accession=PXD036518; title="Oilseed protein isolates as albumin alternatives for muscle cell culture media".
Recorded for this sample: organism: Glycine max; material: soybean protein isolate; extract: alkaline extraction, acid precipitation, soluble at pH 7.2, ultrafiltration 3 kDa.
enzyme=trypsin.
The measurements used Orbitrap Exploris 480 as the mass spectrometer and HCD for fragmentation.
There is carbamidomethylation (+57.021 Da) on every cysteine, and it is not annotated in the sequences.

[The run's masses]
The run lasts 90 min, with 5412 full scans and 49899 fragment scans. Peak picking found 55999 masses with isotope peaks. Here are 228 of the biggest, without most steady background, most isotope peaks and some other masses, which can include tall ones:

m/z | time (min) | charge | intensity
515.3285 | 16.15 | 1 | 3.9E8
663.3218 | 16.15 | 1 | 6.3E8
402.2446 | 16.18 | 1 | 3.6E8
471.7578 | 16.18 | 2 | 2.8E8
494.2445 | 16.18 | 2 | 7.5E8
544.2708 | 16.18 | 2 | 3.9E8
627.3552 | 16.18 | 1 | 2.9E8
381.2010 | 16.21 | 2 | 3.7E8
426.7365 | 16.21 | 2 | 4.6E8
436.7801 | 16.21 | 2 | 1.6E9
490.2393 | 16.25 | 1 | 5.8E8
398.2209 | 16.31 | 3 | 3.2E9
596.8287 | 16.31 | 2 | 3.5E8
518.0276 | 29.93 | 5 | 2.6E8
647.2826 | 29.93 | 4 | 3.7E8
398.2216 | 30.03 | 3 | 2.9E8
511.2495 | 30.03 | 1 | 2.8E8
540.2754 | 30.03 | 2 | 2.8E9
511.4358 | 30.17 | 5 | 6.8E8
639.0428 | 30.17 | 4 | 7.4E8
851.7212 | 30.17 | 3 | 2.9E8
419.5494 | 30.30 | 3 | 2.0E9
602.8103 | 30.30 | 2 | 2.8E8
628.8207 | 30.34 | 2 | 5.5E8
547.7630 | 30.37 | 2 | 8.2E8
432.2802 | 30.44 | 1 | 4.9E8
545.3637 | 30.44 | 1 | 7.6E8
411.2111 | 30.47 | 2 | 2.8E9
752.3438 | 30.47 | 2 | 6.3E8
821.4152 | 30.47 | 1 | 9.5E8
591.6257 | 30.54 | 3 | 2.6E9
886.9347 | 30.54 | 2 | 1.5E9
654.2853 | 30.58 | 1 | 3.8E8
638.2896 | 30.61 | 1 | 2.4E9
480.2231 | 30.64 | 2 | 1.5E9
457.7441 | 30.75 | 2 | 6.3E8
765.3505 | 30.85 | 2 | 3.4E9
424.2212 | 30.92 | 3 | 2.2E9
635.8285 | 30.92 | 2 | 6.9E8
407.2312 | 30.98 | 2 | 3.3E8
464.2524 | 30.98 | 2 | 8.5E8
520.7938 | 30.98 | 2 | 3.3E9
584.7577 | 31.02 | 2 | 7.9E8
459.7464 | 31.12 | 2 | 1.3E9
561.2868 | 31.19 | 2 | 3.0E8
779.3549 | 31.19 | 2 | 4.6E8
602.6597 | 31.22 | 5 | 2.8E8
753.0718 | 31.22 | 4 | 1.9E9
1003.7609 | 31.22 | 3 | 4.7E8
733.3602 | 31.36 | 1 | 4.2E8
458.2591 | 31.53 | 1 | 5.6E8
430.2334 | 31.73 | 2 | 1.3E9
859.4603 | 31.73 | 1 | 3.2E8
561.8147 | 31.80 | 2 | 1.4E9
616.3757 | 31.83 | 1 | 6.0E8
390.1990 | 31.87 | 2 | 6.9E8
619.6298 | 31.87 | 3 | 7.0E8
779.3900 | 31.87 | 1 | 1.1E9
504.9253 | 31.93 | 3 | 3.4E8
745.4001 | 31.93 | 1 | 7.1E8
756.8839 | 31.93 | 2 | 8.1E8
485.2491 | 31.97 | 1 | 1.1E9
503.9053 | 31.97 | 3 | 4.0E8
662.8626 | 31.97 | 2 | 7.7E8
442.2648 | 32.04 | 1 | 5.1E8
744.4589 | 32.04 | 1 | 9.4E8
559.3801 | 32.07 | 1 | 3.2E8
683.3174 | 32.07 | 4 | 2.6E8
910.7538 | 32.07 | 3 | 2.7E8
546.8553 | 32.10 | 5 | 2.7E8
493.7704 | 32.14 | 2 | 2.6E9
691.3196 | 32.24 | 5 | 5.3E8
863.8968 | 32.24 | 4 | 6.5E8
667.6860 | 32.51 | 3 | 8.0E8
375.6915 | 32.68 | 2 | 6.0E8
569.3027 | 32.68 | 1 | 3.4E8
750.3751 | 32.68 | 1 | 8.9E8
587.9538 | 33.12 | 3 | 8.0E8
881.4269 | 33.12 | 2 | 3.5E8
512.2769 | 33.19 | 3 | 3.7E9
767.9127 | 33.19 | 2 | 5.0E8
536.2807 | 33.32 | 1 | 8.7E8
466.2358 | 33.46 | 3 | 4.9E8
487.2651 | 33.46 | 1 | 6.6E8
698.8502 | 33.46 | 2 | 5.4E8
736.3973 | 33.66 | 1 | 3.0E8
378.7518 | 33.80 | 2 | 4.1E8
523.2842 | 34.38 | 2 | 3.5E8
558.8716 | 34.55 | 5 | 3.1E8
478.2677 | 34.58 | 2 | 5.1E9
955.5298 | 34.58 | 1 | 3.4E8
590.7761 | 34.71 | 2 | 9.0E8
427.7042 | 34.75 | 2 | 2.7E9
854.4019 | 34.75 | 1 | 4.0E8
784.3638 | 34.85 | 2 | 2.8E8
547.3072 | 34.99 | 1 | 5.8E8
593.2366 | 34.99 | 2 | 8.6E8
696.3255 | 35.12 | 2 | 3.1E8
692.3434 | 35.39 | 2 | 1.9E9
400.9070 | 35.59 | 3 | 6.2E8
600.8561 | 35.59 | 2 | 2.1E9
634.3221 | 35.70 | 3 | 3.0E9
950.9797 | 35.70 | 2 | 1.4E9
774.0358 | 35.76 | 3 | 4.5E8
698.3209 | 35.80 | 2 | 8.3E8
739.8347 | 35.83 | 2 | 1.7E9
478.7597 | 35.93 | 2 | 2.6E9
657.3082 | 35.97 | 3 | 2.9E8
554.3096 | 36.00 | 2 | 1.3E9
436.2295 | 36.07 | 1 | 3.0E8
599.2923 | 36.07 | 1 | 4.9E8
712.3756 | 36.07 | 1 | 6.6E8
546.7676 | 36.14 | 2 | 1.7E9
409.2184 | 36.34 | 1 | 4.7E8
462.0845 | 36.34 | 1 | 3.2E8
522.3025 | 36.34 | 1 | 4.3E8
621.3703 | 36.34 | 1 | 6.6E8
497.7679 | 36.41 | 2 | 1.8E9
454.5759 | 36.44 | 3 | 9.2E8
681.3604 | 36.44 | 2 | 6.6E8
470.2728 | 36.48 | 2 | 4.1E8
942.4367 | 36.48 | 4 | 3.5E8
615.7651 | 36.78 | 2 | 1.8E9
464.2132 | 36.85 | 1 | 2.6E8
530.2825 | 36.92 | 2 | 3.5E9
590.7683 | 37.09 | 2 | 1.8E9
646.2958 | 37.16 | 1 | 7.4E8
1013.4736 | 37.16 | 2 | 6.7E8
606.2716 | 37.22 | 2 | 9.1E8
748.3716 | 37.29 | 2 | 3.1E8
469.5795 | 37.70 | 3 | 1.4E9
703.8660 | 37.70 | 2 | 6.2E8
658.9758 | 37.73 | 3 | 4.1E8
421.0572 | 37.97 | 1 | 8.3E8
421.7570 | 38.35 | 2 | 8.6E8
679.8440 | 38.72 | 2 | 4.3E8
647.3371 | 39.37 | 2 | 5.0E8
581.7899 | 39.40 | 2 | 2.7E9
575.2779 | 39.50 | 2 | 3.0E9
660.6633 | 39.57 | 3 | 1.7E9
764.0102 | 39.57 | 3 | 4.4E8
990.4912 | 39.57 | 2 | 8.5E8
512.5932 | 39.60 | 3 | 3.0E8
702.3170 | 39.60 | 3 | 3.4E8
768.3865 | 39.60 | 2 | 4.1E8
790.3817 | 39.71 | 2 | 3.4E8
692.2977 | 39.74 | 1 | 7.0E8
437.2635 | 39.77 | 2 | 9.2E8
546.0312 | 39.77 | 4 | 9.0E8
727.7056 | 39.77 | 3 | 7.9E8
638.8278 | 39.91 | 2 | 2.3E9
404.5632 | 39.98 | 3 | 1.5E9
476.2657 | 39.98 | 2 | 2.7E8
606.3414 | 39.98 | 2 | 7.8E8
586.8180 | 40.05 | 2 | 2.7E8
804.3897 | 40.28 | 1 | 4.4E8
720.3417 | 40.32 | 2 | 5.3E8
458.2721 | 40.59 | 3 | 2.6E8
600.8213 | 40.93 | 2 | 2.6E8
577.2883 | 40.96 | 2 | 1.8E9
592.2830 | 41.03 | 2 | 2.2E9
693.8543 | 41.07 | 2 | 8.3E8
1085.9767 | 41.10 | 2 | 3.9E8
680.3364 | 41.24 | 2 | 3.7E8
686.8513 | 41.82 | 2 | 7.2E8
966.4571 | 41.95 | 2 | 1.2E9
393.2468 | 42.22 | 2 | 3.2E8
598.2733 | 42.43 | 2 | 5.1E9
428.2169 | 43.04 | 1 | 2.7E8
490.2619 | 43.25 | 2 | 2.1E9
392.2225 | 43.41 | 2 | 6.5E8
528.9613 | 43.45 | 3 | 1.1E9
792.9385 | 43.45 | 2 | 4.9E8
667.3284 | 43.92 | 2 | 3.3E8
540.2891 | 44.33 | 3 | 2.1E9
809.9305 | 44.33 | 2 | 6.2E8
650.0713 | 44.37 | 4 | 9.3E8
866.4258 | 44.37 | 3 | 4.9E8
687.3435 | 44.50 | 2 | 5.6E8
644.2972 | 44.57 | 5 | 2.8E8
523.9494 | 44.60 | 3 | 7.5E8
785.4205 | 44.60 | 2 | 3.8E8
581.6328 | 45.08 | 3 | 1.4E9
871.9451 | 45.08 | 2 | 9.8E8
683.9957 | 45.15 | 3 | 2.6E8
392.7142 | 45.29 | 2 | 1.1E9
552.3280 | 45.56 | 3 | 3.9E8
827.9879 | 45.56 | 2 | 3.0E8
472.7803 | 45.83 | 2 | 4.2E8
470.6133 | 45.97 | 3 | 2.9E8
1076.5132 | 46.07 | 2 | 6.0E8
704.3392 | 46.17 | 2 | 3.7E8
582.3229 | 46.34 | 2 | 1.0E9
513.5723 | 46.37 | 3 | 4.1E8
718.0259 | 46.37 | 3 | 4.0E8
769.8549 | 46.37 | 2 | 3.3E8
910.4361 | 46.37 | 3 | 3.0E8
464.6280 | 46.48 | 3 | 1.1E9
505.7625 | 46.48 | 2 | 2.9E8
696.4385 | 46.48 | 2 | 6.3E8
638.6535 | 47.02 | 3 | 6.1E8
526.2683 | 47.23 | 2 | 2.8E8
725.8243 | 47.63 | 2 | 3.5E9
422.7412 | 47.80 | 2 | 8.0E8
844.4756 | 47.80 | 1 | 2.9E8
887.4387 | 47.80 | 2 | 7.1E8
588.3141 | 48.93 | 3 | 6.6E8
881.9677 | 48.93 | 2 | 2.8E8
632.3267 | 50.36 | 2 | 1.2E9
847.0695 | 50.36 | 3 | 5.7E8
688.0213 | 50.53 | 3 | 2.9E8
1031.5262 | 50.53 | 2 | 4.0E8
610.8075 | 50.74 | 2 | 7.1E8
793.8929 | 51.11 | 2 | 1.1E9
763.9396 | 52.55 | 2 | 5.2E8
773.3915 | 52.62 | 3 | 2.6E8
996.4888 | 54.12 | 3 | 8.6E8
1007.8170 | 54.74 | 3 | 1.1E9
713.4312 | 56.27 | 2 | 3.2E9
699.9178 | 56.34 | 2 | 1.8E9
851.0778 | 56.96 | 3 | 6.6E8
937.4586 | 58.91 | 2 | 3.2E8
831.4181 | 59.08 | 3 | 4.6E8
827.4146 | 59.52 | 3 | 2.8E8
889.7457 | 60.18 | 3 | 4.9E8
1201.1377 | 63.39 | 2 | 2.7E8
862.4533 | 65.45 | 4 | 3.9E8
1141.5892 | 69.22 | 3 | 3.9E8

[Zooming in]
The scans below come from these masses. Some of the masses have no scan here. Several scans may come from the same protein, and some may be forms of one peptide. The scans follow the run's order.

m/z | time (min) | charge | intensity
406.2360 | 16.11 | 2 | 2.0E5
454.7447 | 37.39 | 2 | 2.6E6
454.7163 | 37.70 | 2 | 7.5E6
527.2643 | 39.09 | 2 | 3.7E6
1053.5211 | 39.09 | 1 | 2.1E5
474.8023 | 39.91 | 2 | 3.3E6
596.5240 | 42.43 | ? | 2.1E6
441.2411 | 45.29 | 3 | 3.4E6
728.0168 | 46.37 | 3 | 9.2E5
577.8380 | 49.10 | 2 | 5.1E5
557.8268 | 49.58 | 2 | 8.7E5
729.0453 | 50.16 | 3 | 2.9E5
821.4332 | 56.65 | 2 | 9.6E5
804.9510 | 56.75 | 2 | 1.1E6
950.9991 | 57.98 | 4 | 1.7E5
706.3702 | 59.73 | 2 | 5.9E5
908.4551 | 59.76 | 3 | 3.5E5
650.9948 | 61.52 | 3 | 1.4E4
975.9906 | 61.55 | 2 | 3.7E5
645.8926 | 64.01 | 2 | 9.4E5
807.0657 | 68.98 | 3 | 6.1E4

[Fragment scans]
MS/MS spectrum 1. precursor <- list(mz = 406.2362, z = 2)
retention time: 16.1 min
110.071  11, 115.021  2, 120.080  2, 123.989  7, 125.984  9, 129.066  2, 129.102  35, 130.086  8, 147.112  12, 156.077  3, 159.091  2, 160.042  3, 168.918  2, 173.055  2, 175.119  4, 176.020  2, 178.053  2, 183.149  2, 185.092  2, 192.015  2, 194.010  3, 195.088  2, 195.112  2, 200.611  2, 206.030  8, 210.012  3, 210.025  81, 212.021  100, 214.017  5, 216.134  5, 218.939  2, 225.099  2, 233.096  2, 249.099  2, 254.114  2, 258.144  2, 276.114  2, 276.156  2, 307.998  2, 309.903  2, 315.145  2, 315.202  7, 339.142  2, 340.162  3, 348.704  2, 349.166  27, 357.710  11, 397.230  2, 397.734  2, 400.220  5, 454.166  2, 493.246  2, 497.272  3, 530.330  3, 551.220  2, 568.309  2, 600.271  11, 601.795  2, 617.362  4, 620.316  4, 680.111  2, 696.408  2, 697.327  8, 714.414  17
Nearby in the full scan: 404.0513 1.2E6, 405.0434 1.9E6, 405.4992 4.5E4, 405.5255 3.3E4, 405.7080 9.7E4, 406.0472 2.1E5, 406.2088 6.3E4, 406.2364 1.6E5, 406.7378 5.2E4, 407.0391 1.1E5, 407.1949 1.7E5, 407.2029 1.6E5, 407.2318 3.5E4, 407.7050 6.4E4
Peaks accounted for: 147.112 is y1+, 315.202 is y3+, 530.330 is y5+, 617.362 is y6+, 714.414 is y7+, 357.710 is y7++, 195.112 is b2+, 497.272 is b5+, 129.102 is y1-H2O+, 130.086 is y1-NH3+, 696.408 is y7-H2O+, 348.704 is y7-H2O++, 397.230 is precursor-H2O++
Ranked matches:
* PPSSKPAK (80%)
* PPSSAKPK (20%)
From: 40S ribosomal protein S25 (LOC100499810, C6SWX1), if the peptide is right

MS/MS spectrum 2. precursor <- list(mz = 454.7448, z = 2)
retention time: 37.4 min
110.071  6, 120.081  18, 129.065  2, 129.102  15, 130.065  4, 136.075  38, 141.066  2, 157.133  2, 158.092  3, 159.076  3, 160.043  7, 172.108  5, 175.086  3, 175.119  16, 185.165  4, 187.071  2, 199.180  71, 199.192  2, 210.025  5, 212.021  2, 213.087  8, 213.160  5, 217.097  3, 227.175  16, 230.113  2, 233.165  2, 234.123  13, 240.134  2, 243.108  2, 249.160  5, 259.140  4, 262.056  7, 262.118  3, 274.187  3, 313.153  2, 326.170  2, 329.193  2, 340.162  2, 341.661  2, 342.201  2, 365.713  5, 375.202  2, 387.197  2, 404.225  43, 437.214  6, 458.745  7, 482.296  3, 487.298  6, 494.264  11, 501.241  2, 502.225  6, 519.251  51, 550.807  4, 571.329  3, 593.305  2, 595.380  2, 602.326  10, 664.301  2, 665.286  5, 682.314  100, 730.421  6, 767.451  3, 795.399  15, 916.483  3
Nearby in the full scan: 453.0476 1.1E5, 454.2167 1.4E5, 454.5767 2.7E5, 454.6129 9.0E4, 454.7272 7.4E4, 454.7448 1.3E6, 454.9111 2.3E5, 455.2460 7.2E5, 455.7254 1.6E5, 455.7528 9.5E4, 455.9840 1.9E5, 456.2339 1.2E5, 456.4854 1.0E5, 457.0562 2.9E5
Peaks accounted for: 175.119 is y1+, 404.225 is y4+, 519.251 is y5+, 682.314 is y6+, 341.661 is y6++, 795.399 is y7+, 227.175 is b2+, 158.092 is y1-NH3+, 259.140 is y2-NH3+, 329.193 is y3-H2O+, 387.197 is y4-NH3+, 501.241 is y5-H2O+, 502.225 is y5-NH3+, 664.301 is y6-H2O+, 665.286 is y6-NH3+, 199.180 is a2+, 129.065 is GA internal, 230.113 is GAT internal, 136.075 is Imm-Y
Ranked matches:
* LIYDGATR (99%)
From: Probable bifunctional TENA-E protein (TENA_E, Q9SWB6) (or a close relative)

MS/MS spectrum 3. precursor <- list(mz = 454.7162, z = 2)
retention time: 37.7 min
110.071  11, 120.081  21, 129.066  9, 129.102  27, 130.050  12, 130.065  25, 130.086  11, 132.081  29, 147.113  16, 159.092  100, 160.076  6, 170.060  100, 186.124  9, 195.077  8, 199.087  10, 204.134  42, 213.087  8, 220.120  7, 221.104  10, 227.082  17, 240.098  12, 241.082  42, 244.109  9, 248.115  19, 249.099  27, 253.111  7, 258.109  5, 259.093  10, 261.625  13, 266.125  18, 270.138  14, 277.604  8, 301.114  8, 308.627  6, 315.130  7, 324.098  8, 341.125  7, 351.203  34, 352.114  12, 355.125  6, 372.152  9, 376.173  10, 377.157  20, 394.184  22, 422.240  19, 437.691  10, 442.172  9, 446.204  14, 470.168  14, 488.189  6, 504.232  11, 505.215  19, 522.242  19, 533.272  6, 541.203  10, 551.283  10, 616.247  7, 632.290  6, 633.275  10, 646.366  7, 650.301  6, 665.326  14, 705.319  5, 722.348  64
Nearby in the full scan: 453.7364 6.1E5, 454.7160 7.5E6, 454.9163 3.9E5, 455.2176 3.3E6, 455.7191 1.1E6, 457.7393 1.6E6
Peaks accounted for: 147.113 is y1+, 204.134 is y2+, 351.203 is y3+, 422.240 is y4+, 551.283 is y5+, 665.326 is y6+, 722.348 is y7+, 244.109 is b2+, 129.102 is y1-H2O+, 130.086 is y1-NH3+, 186.124 is y2-H2O+, 533.272 is y5-H2O+, 705.319 is y7-NH3+, 341.125 is b3-NH3+, 470.168 is b4-NH3+, 541.203 is b5-NH3+, 446.204 is precursor-NH3++, 301.114 is GNE internal, 315.130 is NEA internal, 372.152 is GNEA internal, 120.081 is Imm-F, 159.092 is Imm-W
Ranked matches:
* WGNEAFGK (99%)
From: Probable bifunctional TENA-E protein (TENA_E, Q9SWB6)

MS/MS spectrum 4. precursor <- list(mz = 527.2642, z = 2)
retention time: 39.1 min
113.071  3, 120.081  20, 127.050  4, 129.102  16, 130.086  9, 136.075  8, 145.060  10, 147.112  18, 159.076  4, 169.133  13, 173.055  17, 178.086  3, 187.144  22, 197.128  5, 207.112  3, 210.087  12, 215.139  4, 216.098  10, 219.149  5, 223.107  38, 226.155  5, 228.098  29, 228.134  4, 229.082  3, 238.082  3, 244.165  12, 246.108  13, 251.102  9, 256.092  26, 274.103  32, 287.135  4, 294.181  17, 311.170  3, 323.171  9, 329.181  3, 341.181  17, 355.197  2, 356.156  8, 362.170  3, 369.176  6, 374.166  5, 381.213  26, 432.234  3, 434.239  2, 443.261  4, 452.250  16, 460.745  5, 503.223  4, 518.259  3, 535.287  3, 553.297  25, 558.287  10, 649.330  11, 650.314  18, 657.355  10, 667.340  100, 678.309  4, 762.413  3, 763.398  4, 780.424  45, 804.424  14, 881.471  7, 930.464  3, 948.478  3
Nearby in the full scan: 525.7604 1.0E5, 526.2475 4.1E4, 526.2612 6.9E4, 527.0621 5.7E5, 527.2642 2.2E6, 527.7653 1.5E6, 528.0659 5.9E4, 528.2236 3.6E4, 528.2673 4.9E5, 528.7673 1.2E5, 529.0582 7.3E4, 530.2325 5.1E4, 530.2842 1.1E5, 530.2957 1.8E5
Peaks accounted for: 147.112 is y1+, 294.181 is y2+, 381.213 is y3+, 452.250 is y4+, 553.297 is y5+, 667.340 is y6+, 780.424 is y7+, 881.471 is y8+, 173.055 is b2+, 274.103 is b3+, 129.102 is y1-H2O+, 130.086 is y1-NH3+, 434.239 is y4-H2O+, 535.287 is y5-H2O+, 649.330 is y6-H2O+, 650.314 is y6-NH3+, 762.413 is y7-H2O+, 763.398 is y7-NH3+, 432.234 is y8-H2O++, 460.745 is y9-H2O++, 256.092 is b3-H2O+, 369.176 is b4-H2O+, 145.060 is a2+, 246.108 is a3+, 518.259 is precursor-H2O++, 159.076 is GT internal, 187.144 is TI-CO internal, 197.128 is TI-H2O internal, 215.139 is TI internal, 216.098 is NT internal, 228.134 is IN internal, 287.135 is NTA internal, 311.170 is TIN-H2O internal, 329.181 is TIN internal, 374.166 is NTAS internal, 120.081 is Imm-F
Ranked matches:
* DGTINTASFK (99%)
From: Probable bifunctional TENA-E protein (TENA_E, Q9SWB6)

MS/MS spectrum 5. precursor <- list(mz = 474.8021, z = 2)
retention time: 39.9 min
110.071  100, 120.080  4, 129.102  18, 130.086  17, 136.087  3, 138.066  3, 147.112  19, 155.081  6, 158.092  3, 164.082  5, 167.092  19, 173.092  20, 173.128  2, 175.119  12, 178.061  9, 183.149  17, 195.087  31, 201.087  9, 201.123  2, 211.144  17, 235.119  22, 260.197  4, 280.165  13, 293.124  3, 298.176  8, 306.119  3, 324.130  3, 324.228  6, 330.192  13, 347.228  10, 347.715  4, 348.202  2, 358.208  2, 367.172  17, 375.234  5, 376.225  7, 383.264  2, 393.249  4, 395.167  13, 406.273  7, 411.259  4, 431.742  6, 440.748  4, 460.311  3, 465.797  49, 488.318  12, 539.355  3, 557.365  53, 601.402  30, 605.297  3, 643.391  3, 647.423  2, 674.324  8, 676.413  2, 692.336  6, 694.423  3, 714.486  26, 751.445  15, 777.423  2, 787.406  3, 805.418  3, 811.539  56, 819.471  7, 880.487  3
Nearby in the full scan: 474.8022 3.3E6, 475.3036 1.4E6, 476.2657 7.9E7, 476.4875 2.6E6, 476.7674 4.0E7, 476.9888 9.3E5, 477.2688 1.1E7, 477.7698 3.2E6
Peaks accounted for: 175.119 is y1+, 375.234 is y3+, 488.318 is y4+, 601.402 is y5+, 714.486 is y6+, 811.539 is y7+, 406.273 is y7++, 235.119 is b2+, 348.202 is b3+, 158.092 is y1-NH3+, 358.208 is y3-NH3+, 330.192 is b3-H2O+, 643.391 is b6-H2O+, 465.797 is precursor-H2O++, 173.128 is IS-CO internal, 183.149 is PL-CO internal, 201.123 is IS internal, 211.144 is PL internal, 324.228 is PLI internal, 110.071 is Imm-H
Ranked matches:
* HPLIISIR (99%)
From: Probable bifunctional TENA-E protein (TENA_E, Q9SWB6)

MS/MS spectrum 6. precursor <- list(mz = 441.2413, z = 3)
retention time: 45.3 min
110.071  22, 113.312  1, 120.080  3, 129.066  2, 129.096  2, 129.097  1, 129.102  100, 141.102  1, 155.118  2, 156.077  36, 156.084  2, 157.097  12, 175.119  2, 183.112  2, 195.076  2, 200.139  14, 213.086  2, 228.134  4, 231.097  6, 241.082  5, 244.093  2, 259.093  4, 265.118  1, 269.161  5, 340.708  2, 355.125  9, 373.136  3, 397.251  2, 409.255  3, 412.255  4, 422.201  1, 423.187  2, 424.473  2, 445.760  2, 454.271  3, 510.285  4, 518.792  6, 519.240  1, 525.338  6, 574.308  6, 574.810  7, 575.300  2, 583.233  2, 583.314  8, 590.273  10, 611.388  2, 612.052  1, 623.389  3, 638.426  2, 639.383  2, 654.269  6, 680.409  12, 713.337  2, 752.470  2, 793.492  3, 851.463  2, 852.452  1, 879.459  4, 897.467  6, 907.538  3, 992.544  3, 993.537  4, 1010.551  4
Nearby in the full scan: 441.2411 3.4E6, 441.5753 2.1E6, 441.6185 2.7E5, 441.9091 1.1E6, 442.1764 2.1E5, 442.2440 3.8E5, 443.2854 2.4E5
Peaks accounted for: none
Ranked matches: no peptide assigned

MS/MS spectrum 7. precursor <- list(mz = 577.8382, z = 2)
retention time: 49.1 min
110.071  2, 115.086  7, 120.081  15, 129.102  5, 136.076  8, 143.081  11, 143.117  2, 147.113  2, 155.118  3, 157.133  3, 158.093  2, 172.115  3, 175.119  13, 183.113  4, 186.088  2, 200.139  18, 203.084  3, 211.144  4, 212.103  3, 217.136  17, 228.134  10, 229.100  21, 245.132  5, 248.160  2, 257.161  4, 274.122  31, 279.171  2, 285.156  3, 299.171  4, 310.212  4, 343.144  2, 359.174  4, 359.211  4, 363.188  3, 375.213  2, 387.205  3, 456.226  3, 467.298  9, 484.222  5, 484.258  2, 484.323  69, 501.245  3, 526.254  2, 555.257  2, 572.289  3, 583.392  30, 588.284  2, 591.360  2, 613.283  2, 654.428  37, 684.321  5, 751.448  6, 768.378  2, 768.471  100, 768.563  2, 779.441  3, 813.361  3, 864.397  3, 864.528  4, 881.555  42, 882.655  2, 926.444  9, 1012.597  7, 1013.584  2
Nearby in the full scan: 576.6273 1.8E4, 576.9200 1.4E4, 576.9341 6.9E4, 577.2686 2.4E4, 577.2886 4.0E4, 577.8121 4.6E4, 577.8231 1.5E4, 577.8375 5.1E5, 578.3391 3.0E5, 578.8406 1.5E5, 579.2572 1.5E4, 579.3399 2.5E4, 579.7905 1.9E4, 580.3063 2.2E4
Peaks accounted for: 175.119 is y1+, 484.323 is y4+, 583.392 is y5+, 654.428 is y6+, 768.471 is y7+, 881.555 is y8+, 1012.597 is y9+, 143.081 is b2+, 274.122 is b3+, 387.205 is b4+, 501.245 is b5+, 572.289 is b6+, 158.093 is y1-NH3+, 257.161 is y2-NH3+, 467.298 is y4-NH3+, 751.448 is y7-NH3+, 864.528 is y8-NH3+, 484.222 is b5-NH3+, 555.257 is b6-NH3+, 115.086 is a2+, 359.211 is a4+, 186.088 is NA internal, 200.139 is LN-CO internal, 203.084 is AM internal, 211.144 is PI internal, 217.136 is ML-CO internal, 228.134 is LN internal, 245.132 is ML internal, 285.156 is NAV internal, 299.171 is LNA internal, 310.212 is VPI internal, 359.174 is MLN internal
Ranked matches:
* AAMLNAVPIVR (99%)
From: CBS domain-containing protein (LOC100785689, I1MCF0)

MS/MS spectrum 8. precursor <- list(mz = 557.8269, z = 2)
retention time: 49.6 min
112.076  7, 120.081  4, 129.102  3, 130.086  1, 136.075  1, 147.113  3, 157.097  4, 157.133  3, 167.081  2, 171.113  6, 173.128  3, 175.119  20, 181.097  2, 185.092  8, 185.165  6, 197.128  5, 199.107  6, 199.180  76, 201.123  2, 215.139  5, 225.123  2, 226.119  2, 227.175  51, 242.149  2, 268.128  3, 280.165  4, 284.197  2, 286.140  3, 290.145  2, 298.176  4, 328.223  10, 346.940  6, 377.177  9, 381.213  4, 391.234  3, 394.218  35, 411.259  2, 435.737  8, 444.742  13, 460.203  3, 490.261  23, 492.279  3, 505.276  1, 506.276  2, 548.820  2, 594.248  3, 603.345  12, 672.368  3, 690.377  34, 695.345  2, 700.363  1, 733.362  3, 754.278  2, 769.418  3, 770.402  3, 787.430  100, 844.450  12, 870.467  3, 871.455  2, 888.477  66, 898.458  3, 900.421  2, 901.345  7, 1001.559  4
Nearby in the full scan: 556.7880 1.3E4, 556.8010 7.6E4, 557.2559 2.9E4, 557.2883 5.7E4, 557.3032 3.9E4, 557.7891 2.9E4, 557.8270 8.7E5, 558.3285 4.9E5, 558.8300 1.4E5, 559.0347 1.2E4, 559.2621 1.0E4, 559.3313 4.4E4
Peaks accounted for: 175.119 is y1+, 290.145 is y2+, 377.177 is y3+, 490.261 is y4+, 603.345 is y5+, 690.377 is y6+, 787.430 is y7+, 394.218 is y7++, 888.477 is y8+, 444.742 is y8++, 1001.559 is y9+, 227.175 is b2+, 328.223 is b3+, 672.368 is y6-H2O+, 769.418 is y7-H2O+, 770.402 is y7-NH3+, 870.467 is y8-H2O+, 871.455 is y8-NH3+, 435.737 is y8-H2O++, 492.279 is y9-H2O++, 199.180 is a2+, 548.820 is precursor-H2O++, 157.097 is PS-CO internal, 167.081 is PS-H2O internal, 171.113 is TP-CO internal, 173.128 is SI-CO internal, 181.097 is TP-H2O internal, 185.092 is PS internal, 197.128 is IT-H2O internal, 199.107 is TP internal, 201.123 is SI internal, 215.139 is IT internal, 268.128 is TPS-H2O internal, 280.165 is PSI-H2O internal, 286.140 is TPS internal, 298.176 is PSI internal, 411.259 is PSIL internal
Ranked matches:
* LITPSILSDR (99%)
From: 40S ribosomal protein S25 (LOC100499810, C6SWX1)

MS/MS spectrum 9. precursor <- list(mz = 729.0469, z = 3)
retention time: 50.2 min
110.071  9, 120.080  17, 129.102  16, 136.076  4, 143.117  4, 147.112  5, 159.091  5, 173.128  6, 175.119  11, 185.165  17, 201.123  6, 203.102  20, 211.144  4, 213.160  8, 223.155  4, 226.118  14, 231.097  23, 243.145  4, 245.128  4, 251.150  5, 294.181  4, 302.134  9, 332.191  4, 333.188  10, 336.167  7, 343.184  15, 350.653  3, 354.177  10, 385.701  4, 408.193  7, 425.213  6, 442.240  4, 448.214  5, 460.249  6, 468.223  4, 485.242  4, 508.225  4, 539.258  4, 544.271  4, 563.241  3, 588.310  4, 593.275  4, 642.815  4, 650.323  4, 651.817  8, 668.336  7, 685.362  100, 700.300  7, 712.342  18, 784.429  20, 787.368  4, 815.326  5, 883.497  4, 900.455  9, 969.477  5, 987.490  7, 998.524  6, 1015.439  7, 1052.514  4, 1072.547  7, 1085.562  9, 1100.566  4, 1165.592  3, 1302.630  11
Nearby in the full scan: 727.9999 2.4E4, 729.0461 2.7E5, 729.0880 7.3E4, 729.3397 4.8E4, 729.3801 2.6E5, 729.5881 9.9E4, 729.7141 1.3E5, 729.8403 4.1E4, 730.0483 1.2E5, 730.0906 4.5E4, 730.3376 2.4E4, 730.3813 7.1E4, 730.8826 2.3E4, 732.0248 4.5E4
Peaks accounted for: 147.112 is y1+, 332.191 is y3+, 460.249 is y4+, 588.310 is y5+, 685.362 is y6+, 343.184 is y6++, 784.429 is y7+, 883.497 is y8+, 998.524 is y9+, 1085.562 is y10+, 231.097 is b2+, 302.134 is b3+, 544.271 is b5+, 787.368 is b7+, 900.455 is b8+, 987.490 is b9+, 1100.566 is b10+, 1302.630 is b12+, 651.817 is b12++, 129.102 is y1-H2O+, 243.145 is y2-H2O+, 442.240 is y4-H2O+, 668.336 is y6-NH3+, 712.342 is b6-H2O+, 969.477 is b9-H2O+, 485.242 is b9-H2O++, 642.815 is b12-H2O++, 203.102 is a2+, 173.128 is IS-CO internal, 201.123 is IS internal, 226.118 is PQ internal, 354.177 is PQQ internal, 425.213 is PQQA internal, 539.258 is PQQAN internal, 159.091 is Imm-W
Ranked matches:
* TEANKWGISLSDVVPQQANK (99%)
From: Probable bifunctional TENA-E protein (TENA_E, Q9SWB6)

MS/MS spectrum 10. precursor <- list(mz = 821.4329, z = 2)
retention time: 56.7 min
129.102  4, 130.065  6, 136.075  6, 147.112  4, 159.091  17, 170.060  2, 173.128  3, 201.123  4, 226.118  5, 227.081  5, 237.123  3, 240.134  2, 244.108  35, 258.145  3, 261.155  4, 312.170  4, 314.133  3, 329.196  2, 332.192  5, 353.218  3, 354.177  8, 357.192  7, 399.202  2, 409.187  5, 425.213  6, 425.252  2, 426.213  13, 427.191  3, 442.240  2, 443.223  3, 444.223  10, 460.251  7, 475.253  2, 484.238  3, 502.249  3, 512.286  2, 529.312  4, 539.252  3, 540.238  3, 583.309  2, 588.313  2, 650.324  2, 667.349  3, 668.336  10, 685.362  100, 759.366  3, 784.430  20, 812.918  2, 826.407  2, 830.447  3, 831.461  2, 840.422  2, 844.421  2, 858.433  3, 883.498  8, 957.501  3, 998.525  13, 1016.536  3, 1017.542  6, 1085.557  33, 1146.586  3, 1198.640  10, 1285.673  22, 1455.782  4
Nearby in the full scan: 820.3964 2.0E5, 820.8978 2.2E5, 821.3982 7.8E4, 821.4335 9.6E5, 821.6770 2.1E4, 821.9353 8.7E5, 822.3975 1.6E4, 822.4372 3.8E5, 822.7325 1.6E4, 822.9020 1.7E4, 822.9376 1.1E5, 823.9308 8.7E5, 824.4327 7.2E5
Against scan 9, this peptide measures about 543.27 Da lighter. Recurring here: scan 9's y3+, y4+, y5+, y6+, y7+, y8+, y9+ and y10+. Moved by the same mass: scan 9's b7+ to 244.108 (b2+ here), b8+ to 357.192 (b3+ here), b9+ to 444.223 (b4+ here), b12+ to 759.366 (b7+ here).
Peaks accounted for: 147.112 is y1+, 261.155 is y2+, 332.192 is y3+, 460.251 is y4+, 588.313 is y5+, 685.362 is y6+, 784.430 is y7+, 883.498 is y8+, 998.525 is y9+, 1085.557 is y10+, 1198.640 is y11+, 1285.673 is y12+, 1455.782 is y14+, 244.108 is b2+, 357.192 is b3+, 444.223 is b4+, 759.366 is b7+, 858.433 is b8+, 957.501 is b9+, 129.102 is y1-H2O+, 442.240 is y4-H2O+, 443.223 is y4-NH3+, 668.336 is y6-NH3+, 426.213 is b4-H2O+, 840.422 is b8-H2O+, 329.196 is a3+, 812.918 is precursor-NH3++, 173.128 is IS-CO internal, 201.123 is IS internal, 226.118 is PQ internal, 240.134 is GIS-H2O internal, 258.145 is GIS internal, 354.177 is PQQ internal, 425.213 is PQQA internal, 539.252 is PQQAN internal, 159.091 is Imm-W
Ranked matches:
* WGISLSDVVPQQANK (99%)
From: Probable bifunctional TENA-E protein (TENA_E, Q9SWB6)

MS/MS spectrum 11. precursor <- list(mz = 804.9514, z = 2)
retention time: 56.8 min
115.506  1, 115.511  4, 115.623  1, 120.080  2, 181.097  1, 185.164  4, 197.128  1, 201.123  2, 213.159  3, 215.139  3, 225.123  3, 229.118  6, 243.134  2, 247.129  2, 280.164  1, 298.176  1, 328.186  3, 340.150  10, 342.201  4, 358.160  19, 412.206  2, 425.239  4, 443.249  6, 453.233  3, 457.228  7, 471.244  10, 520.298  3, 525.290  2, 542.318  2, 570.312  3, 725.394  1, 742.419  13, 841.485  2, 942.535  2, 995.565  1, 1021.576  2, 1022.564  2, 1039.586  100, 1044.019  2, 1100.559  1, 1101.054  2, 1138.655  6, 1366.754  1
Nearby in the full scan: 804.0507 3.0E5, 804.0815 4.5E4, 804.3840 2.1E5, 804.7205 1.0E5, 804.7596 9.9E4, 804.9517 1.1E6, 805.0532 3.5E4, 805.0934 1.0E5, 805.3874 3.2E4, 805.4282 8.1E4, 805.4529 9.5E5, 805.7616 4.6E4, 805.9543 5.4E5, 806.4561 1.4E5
Peaks accounted for: 742.419 is y7+, 841.485 is y8+, 942.535 is y9+, 1039.586 is y10+, 520.298 is y10++, 1138.655 is y11+, 1366.754 is y13+, 243.134 is b2+, 358.160 is b3+, 471.244 is b4+, 570.312 is b5+, 725.394 is y7-NH3+, 1021.576 is y10-H2O+, 1022.564 is y10-NH3+, 225.123 is b2-H2O+, 340.150 is b3-H2O+, 453.233 is b4-H2O+, 215.139 is a2+, 443.249 is a4+, 542.318 is a5+, 185.164 is LV-CO internal, 197.128 is VP internal, 201.123 is TV internal, 213.159 is LV internal, 229.118 is LD internal, 280.164 is VPT-H2O internal, 298.176 is VPT internal, 328.186 is DLV internal, 342.201 is LDL internal, 425.239 is DLVP internal
Ranked matches:
* ELDLVPTVPQASLAR (99%)
From: Ferritin-4, chloroplastic (Q948P5)

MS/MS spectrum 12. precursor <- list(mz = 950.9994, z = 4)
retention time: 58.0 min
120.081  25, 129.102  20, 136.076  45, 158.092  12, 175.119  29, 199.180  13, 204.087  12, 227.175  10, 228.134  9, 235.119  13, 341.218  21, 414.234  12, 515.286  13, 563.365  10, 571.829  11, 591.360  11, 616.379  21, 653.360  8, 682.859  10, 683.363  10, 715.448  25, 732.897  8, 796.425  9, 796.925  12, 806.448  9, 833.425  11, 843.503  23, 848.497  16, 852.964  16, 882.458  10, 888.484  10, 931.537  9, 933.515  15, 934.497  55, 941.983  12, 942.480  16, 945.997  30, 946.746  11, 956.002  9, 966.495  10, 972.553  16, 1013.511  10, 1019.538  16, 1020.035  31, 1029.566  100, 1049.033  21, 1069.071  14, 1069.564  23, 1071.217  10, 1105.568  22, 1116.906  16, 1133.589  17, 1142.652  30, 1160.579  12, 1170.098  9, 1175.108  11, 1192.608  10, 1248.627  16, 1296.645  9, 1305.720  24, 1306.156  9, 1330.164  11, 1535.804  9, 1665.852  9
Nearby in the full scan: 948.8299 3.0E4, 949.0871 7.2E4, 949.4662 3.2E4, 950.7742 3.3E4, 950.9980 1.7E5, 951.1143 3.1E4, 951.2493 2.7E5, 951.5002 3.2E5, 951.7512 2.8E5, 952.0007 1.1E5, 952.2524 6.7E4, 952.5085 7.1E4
Peaks accounted for: 175.119 is y1+, 616.379 is y5+, 715.448 is y6+, 843.503 is y7+, 972.553 is y8+, 1029.566 is y9+, 515.286 is y9++, 1142.652 is y10+, 571.829 is y10++, 1305.720 is y11+, 653.360 is y11++, 1535.804 is y13+, 882.458 is y15++, 956.002 is y16++, 1013.511 is y17++, 1049.033 is y18++, 1105.568 is y19++, 227.175 is b2+, 341.218 is b3+, 591.360 is b5+, 848.497 is b8+, 682.859 is b13++, 796.425 is b15++, 852.964 is b16++, 888.484 is b17++, 945.997 is b18++, 1019.538 is b19++, 1069.071 is b20++, 1133.589 is b21++, 1248.627 is b23++, 1330.164 is b24++, 158.092 is y1-NH3+, 1296.645 is y23-NH3++, 931.537 is b9-H2O+, 1175.108 is b22-H2O++, 199.180 is a2+, 563.365 is a5+, 946.746 is precursor-NH3++++, 228.134 is LN internal, 120.081 is Imm-F, 136.076 is Imm-Y, 683.363 is b13++ iso1, 796.925 is b15++ iso1, 1020.035 is b19++ iso1, 1069.564 is b20++ iso1
Ranked matches:
* LLNLHSVATKN(+0.98)GDVQLADFVETEYLGEQVEAIKR (90%)
From: Ferritin-4, chloroplastic (Q948P5)

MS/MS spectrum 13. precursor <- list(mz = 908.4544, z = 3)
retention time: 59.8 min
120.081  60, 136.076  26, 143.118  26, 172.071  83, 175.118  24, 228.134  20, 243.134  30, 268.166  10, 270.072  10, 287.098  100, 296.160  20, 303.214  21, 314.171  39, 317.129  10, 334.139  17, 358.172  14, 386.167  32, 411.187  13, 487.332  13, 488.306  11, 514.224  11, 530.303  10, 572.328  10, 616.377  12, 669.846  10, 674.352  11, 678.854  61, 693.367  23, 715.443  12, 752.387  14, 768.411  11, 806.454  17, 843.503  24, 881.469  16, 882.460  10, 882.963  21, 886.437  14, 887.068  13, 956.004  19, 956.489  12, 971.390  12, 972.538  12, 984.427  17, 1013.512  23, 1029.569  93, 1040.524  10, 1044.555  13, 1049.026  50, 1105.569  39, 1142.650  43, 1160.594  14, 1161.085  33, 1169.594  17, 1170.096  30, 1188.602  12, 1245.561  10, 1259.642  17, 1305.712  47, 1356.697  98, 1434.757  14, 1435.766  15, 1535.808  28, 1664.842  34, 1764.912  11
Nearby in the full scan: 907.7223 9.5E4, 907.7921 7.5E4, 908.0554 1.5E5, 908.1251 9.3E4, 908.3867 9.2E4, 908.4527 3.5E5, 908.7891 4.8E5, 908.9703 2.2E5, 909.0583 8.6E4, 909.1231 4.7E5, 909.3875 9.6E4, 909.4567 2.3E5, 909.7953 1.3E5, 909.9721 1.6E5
Against scan 12, this peptide measures about 1077.63 Da lighter. Recurring here: scan 12's y10+, y11+, y13+, y15++, y16++, y17++, y18++ and y19++.
Peaks accounted for: 175.118 is y1+, 303.214 is y2+, 487.332 is y4+, 616.377 is y5+, 715.443 is y6+, 843.503 is y7+, 972.538 is y8+, 1029.569 is y9+, 1142.650 is y10+, 1305.712 is y11+, 1434.757 is y12+, 1535.808 is y13+, 768.411 is y13++, 1664.842 is y14+, 882.460 is y15++, 956.004 is y16++, 1013.512 is y17++, 1049.026 is y18++, 1105.569 is y19++, 1169.594 is y20++, 172.071 is b2+, 287.098 is b3+, 386.167 is b4+, 514.224 is b5+, 1040.524 is y18-NH3++, 1160.594 is y20-H2O++, 1161.085 is y20-NH3++, 270.072 is b3-NH3+, 358.172 is a4+, 228.134 is VQ internal, 296.160 is EAI-H2O internal, 314.171 is EAI internal, 334.139 is ADF internal, 120.081 is Imm-F, 136.076 is Imm-Y, 1170.096 is y20++ iso1, 1435.766 is y12+ iso1
Ranked matches:
* NGDVQLADFVETEYLGEQVEAIKR (99%)
From: Ferritin-4, chloroplastic (Q948P5)

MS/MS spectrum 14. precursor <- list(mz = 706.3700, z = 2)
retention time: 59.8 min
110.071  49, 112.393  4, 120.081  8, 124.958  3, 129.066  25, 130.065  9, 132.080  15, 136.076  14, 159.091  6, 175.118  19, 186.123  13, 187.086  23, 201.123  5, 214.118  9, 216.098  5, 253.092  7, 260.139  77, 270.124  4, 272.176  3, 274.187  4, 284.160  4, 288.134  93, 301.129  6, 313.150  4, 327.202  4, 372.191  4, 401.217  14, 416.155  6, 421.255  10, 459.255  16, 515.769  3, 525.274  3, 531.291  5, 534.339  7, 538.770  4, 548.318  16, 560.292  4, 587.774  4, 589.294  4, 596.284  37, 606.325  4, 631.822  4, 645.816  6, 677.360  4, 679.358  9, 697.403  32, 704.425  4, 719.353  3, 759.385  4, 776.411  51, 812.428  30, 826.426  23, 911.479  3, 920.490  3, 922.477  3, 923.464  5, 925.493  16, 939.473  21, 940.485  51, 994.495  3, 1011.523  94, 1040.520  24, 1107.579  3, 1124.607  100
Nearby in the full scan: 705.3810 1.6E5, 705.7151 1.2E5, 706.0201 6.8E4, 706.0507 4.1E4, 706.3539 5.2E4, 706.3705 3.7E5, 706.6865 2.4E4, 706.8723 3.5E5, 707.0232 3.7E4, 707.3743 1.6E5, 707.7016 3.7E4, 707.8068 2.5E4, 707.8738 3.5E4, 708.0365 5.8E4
Peaks accounted for: 175.118 is y1+, 274.187 is y2+, 421.255 is y3+, 534.339 is y4+, 697.403 is y5+, 812.428 is y6+, 940.485 is y7+, 1011.523 is y8+, 1124.607 is y9+, 288.134 is b2+, 401.217 is b3+, 922.477 is y7-H2O+, 923.464 is y7-NH3+, 994.495 is y8-NH3+, 1107.579 is y9-NH3+, 270.124 is b2-H2O+, 260.139 is a2+, 120.081 is Imm-F, 136.076 is Imm-Y, 159.091 is Imm-W
Ranked matches:
* TWLAQDYLFVR (99%)
From: Probable bifunctional TENA-E protein (TENA_E, Q9SWB6)

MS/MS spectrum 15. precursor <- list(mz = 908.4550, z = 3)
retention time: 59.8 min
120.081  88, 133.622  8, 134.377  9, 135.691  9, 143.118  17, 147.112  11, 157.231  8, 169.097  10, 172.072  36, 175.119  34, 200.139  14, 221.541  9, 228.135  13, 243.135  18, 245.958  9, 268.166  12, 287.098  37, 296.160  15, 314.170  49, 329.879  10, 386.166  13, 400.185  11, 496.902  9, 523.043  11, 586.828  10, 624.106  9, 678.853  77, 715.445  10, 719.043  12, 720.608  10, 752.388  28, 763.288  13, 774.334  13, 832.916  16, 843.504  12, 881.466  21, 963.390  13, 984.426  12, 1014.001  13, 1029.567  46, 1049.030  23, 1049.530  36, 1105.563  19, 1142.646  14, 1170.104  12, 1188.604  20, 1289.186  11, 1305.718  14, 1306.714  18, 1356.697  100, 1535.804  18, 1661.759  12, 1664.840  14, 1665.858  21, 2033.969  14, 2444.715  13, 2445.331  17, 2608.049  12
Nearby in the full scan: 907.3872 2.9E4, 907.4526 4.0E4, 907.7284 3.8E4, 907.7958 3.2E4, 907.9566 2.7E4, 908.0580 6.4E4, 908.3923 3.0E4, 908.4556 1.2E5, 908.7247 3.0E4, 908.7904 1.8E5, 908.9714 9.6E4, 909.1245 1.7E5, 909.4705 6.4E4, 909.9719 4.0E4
Same precursor as scan 13 and at about the same time. Recurring here: scan 13's y7+, y9+, y10+, y11+, y13+, y14+, y18++ and y19++.
Peaks accounted for: 175.119 is y1+, 715.445 is y6+, 843.504 is y7+, 1029.567 is y9+, 1142.646 is y10+, 1305.718 is y11+, 1535.804 is y13+, 1664.840 is y14+, 832.916 is y14++, 1049.030 is y18++, 1105.563 is y19++, 172.072 is b2+, 287.098 is b3+, 386.166 is b4+, 200.139 is y3-NH3++, 296.160 is EAI-H2O internal, 314.170 is EAI internal, 400.185 is GDVQ internal, 120.081 is Imm-F, 1049.530 is y18++ iso1, 1306.714 is y11+ iso1
Ranked matches:
* NGDVQLADFVETEYLGEQVEAIKR (99%)
From: Ferritin-4, chloroplastic (Q948P5)

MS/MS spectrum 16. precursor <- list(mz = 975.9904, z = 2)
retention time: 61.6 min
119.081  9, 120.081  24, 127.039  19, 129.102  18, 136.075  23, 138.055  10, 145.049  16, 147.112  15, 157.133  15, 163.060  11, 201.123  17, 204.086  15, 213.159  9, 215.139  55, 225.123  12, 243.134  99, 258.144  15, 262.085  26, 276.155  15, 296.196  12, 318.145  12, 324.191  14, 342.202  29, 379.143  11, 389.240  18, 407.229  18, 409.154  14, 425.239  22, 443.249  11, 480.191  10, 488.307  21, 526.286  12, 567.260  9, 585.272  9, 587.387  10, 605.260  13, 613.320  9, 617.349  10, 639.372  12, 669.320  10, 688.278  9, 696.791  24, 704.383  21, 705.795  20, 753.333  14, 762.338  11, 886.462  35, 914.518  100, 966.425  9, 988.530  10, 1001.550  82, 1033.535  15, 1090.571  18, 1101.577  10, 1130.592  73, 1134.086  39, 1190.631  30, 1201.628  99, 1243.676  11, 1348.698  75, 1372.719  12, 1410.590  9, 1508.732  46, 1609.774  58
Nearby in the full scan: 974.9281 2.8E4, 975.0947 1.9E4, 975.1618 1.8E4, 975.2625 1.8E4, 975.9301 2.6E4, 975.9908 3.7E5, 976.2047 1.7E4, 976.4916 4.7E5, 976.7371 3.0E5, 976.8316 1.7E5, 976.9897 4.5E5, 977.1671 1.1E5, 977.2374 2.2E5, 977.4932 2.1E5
Peaks accounted for: 147.112 is y1+, 276.155 is y2+, 389.240 is y3+, 488.307 is y4+, 617.349 is y5+, 704.383 is y6+, 914.518 is y8+, 1001.550 is y9+, 1130.592 is y10+, 1201.628 is y11+, 1348.698 is y12+, 1508.732 is y13+, 1609.774 is y14+, 243.134 is b2+, 342.202 is b3+, 443.249 is b4+, 129.102 is y1-H2O+, 258.144 is y2-H2O+, 225.123 is b2-H2O+, 324.191 is b3-H2O+, 425.239 is b4-H2O+, 585.272 is b5-H2O+, 215.139 is a2+, 201.123 is VT internal, 213.159 is LV internal, 262.085 is TC internal, 379.143 is CFA internal, 409.154 is TCF internal, 480.191 is TCFA internal, 526.286 is PLSEV internal, 639.372 is PLSEVI internal, 120.081 is Imm-F
Ranked matches:
* ELVTCFAESPLSEVIEK (99%)
From: CBS domain-containing protein (LOC100785689, I1MCF0)
Likely also present: GKHQQEEENEGGSILSGFTLEFLEHAFSVDKQIAK [z=4] - 587.387 is y5+, 966.425 is b8+, 1243.676 is y11+, 1372.719 is y12+, 1410.590 is b13+

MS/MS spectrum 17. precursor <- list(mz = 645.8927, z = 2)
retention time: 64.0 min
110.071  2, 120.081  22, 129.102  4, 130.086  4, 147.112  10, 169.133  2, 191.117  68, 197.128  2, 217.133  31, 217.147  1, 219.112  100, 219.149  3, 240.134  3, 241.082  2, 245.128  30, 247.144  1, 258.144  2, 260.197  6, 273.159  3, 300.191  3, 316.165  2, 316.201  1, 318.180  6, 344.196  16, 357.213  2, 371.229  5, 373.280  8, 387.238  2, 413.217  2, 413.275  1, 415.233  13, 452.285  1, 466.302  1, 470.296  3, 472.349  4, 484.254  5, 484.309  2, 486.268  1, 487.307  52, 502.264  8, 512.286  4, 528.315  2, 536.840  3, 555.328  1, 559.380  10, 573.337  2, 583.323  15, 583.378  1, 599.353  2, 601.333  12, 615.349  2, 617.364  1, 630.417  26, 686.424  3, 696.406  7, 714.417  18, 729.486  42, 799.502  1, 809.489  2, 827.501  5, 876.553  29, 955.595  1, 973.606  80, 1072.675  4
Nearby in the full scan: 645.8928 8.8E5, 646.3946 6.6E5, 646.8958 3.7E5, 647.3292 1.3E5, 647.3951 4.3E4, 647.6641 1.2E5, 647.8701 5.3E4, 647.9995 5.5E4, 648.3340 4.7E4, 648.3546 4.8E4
Peaks accounted for: 147.112 is y1+, 260.197 is y2+, 373.280 is y3+, 472.349 is y4+, 559.380 is y5+, 630.417 is y6+, 729.486 is y7+, 876.553 is y8+, 973.606 is y9+, 487.307 is y9++, 1072.675 is y10+, 536.840 is y10++, 219.112 is b2+, 318.180 is b3+, 415.233 is b4+, 129.102 is y1-H2O+, 130.086 is y1-NH3+, 955.595 is y9-H2O+, 191.117 is a2+, 387.238 is a4+, 169.133 is VP-CO internal, 197.128 is VP internal, 217.133 is PF-CO internal, 219.149 is FV-CO internal, 240.134 is VAS-H2O internal, 245.128 is PF internal, 247.144 is FV internal, 258.144 is VAS internal, 300.191 is SVL internal, 344.196 is FVP internal, 357.213 is VASV internal, 371.229 is ASVL internal, 413.275 is SVLI internal, 502.264 is PFVAS internal, 601.333 is PFVASV internal, 120.081 is Imm-F
Ranked matches:
* AFVPFVASVLIK (99%)
From: Probable bifunctional TENA-E protein (TENA_E, Q9SWB6)

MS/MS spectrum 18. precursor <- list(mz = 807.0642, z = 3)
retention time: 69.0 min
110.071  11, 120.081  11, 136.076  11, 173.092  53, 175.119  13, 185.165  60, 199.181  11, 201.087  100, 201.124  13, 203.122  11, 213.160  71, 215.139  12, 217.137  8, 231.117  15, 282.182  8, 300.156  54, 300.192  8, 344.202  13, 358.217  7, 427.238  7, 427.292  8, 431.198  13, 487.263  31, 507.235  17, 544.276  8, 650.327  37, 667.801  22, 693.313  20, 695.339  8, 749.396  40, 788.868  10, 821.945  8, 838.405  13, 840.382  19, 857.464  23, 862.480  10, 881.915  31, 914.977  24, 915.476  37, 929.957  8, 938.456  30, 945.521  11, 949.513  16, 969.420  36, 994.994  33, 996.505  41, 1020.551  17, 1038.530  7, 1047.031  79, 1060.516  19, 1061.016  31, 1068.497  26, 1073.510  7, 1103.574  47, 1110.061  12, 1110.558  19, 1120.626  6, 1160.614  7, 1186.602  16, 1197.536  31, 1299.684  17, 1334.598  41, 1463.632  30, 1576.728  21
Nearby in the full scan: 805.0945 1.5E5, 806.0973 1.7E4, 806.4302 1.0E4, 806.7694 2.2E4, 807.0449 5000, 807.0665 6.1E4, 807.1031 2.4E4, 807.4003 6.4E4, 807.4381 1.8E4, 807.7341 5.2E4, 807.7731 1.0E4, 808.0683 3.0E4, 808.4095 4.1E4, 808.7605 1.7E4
Peaks accounted for: 175.119 is y1+, 507.235 is y4+, 693.313 is y5+, 840.382 is y6+, 969.420 is y7+, 1068.497 is y8+, 1197.536 is y9+, 1334.598 is y10+, 667.801 is y10++, 1463.632 is y11+, 1576.728 is y12+, 788.868 is y12++, 838.405 is y13++, 881.915 is y14++, 938.456 is y15++, 994.994 is y16++, 1060.516 is y17++, 1110.061 is y18++, 201.087 is b2+, 300.156 is b3+, 431.198 is b4+, 544.276 is b5+, 929.957 is y15-NH3++, 173.092 is a2+, 185.165 is VL-CO internal, 201.124 is LS internal, 203.122 is VM-CO internal, 213.160 is VL internal, 231.117 is VM internal, 282.182 is LSV-H2O internal, 300.192 is LSV internal, 344.202 is VML internal, 358.217 is MLL internal, 110.071 is Imm-H, 120.081 is Imm-F, 1061.016 is y17++ iso1, 1110.558 is y18++ iso1
Ranked matches:
* AEVMLLSVLEHEVEFWNMSR (99%)
From: Probable bifunctional TENA-E protein (TENA_E, Q9SWB6)

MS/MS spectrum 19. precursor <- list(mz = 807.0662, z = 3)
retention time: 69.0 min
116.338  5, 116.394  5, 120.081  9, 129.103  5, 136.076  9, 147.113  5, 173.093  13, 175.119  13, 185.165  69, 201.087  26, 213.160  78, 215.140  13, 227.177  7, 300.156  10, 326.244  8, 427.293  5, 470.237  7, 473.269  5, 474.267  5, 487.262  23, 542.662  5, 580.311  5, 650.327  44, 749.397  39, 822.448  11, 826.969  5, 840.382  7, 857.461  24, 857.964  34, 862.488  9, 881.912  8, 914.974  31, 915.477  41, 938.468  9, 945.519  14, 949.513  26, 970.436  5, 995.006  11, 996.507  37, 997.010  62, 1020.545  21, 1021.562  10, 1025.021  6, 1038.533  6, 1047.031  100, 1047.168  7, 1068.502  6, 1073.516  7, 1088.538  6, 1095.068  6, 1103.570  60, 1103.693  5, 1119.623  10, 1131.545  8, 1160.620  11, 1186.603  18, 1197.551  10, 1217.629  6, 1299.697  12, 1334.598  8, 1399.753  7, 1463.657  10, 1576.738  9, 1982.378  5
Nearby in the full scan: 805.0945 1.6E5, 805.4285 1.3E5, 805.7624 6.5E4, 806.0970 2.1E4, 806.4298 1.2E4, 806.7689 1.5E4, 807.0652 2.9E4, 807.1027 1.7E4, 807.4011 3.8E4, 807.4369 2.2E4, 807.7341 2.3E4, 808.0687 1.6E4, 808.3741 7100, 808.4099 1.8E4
Same precursor as scan 18 and at about the same time. Shared peaks include that scan's y8+, y9+, y10+, y11+, y12+, y14++, y15++ and y16++.
Peaks accounted for: 175.119 is y1+, 840.382 is y6+, 1068.502 is y8+, 1197.551 is y9+, 1334.598 is y10+, 1463.657 is y11+, 1576.738 is y12+, 881.912 is y14++, 938.468 is y15++, 995.006 is y16++, 201.087 is b2+, 300.156 is b3+, 173.093 is a2+, 120.081 is Imm-F
Ranked matches:
* AEVMLLSVLEHEVEFWNMSR (90%)
From: Probable bifunctional TENA-E protein (TENA_E, Q9SWB6)

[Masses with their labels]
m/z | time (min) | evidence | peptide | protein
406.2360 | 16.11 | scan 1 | PPSSKPAK (uncertain) | 40S ribosomal protein S25 (C6SWX1), if the peptide is right
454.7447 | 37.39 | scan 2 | LIYDGATR | TENA_E (or a close relative)
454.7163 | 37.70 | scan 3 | WGNEAFGK | TENA_E
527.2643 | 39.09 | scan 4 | DGTINTASFK | TENA_E
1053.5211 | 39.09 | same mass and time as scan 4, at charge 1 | DGTINTASFK | TENA_E
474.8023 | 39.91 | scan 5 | HPLIISIR | TENA_E
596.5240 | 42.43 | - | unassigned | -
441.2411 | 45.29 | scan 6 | unassigned | -
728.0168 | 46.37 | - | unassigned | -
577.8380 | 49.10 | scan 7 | AAMLNAVPIVR | CBS domain-containing protein (I1MCF0)
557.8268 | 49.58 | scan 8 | LITPSILSDR | 40S ribosomal protein S25 (C6SWX1)
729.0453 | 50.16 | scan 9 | TEANKWGISLSDVVPQQANK | TENA_E
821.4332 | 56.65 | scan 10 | WGISLSDVVPQQANK | TENA_E
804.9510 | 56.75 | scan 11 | ELDLVPTVPQASLAR | Ferritin-4, chloroplastic (Q948P5)
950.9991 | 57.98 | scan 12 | LLNLHSVATKN(+0.98)GDVQLADFVETEYLGEQVEAIKR | Ferritin-4, chloroplastic (Q948P5)
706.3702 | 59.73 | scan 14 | TWLAQDYLFVR | TENA_E
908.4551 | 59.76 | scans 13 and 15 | NGDVQLADFVETEYLGEQVEAIKR | Ferritin-4, chloroplastic (Q948P5)
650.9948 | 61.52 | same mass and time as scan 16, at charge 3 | ELVTCFAESPLSEVIEK | CBS domain-containing protein (I1MCF0)
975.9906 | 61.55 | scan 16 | ELVTCFAESPLSEVIEK | CBS domain-containing protein (I1MCF0)
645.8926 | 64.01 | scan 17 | AFVPFVASVLIK | TENA_E
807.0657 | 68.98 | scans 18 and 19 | AEVMLLSVLEHEVEFWNMSR | TENA_E

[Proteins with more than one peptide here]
- Scans 2, 3, 4, 5, 9, 10, 14, 17, 18 and 19: 9 peptides of Probable bifunctional TENA-E protein (TENA_E, Q9SWB6). These scans cover residues 24-72, 102-121, 176-183 and 207-226 of its 229 residues. 1 of the peptides could also come from a close relative.
- Scans 7 and 16: 2 peptides of CBS domain-containing protein (LOC100785689, I1MCF0). These scans cover residues 275-285 and 354-370 of its 413 residues.
- Scans 11, 12, 13 and 15: 3 peptides of Ferritin-4, chloroplastic (Q948P5). These scans cover residues 59-73 and 182-215 of its 247 residues.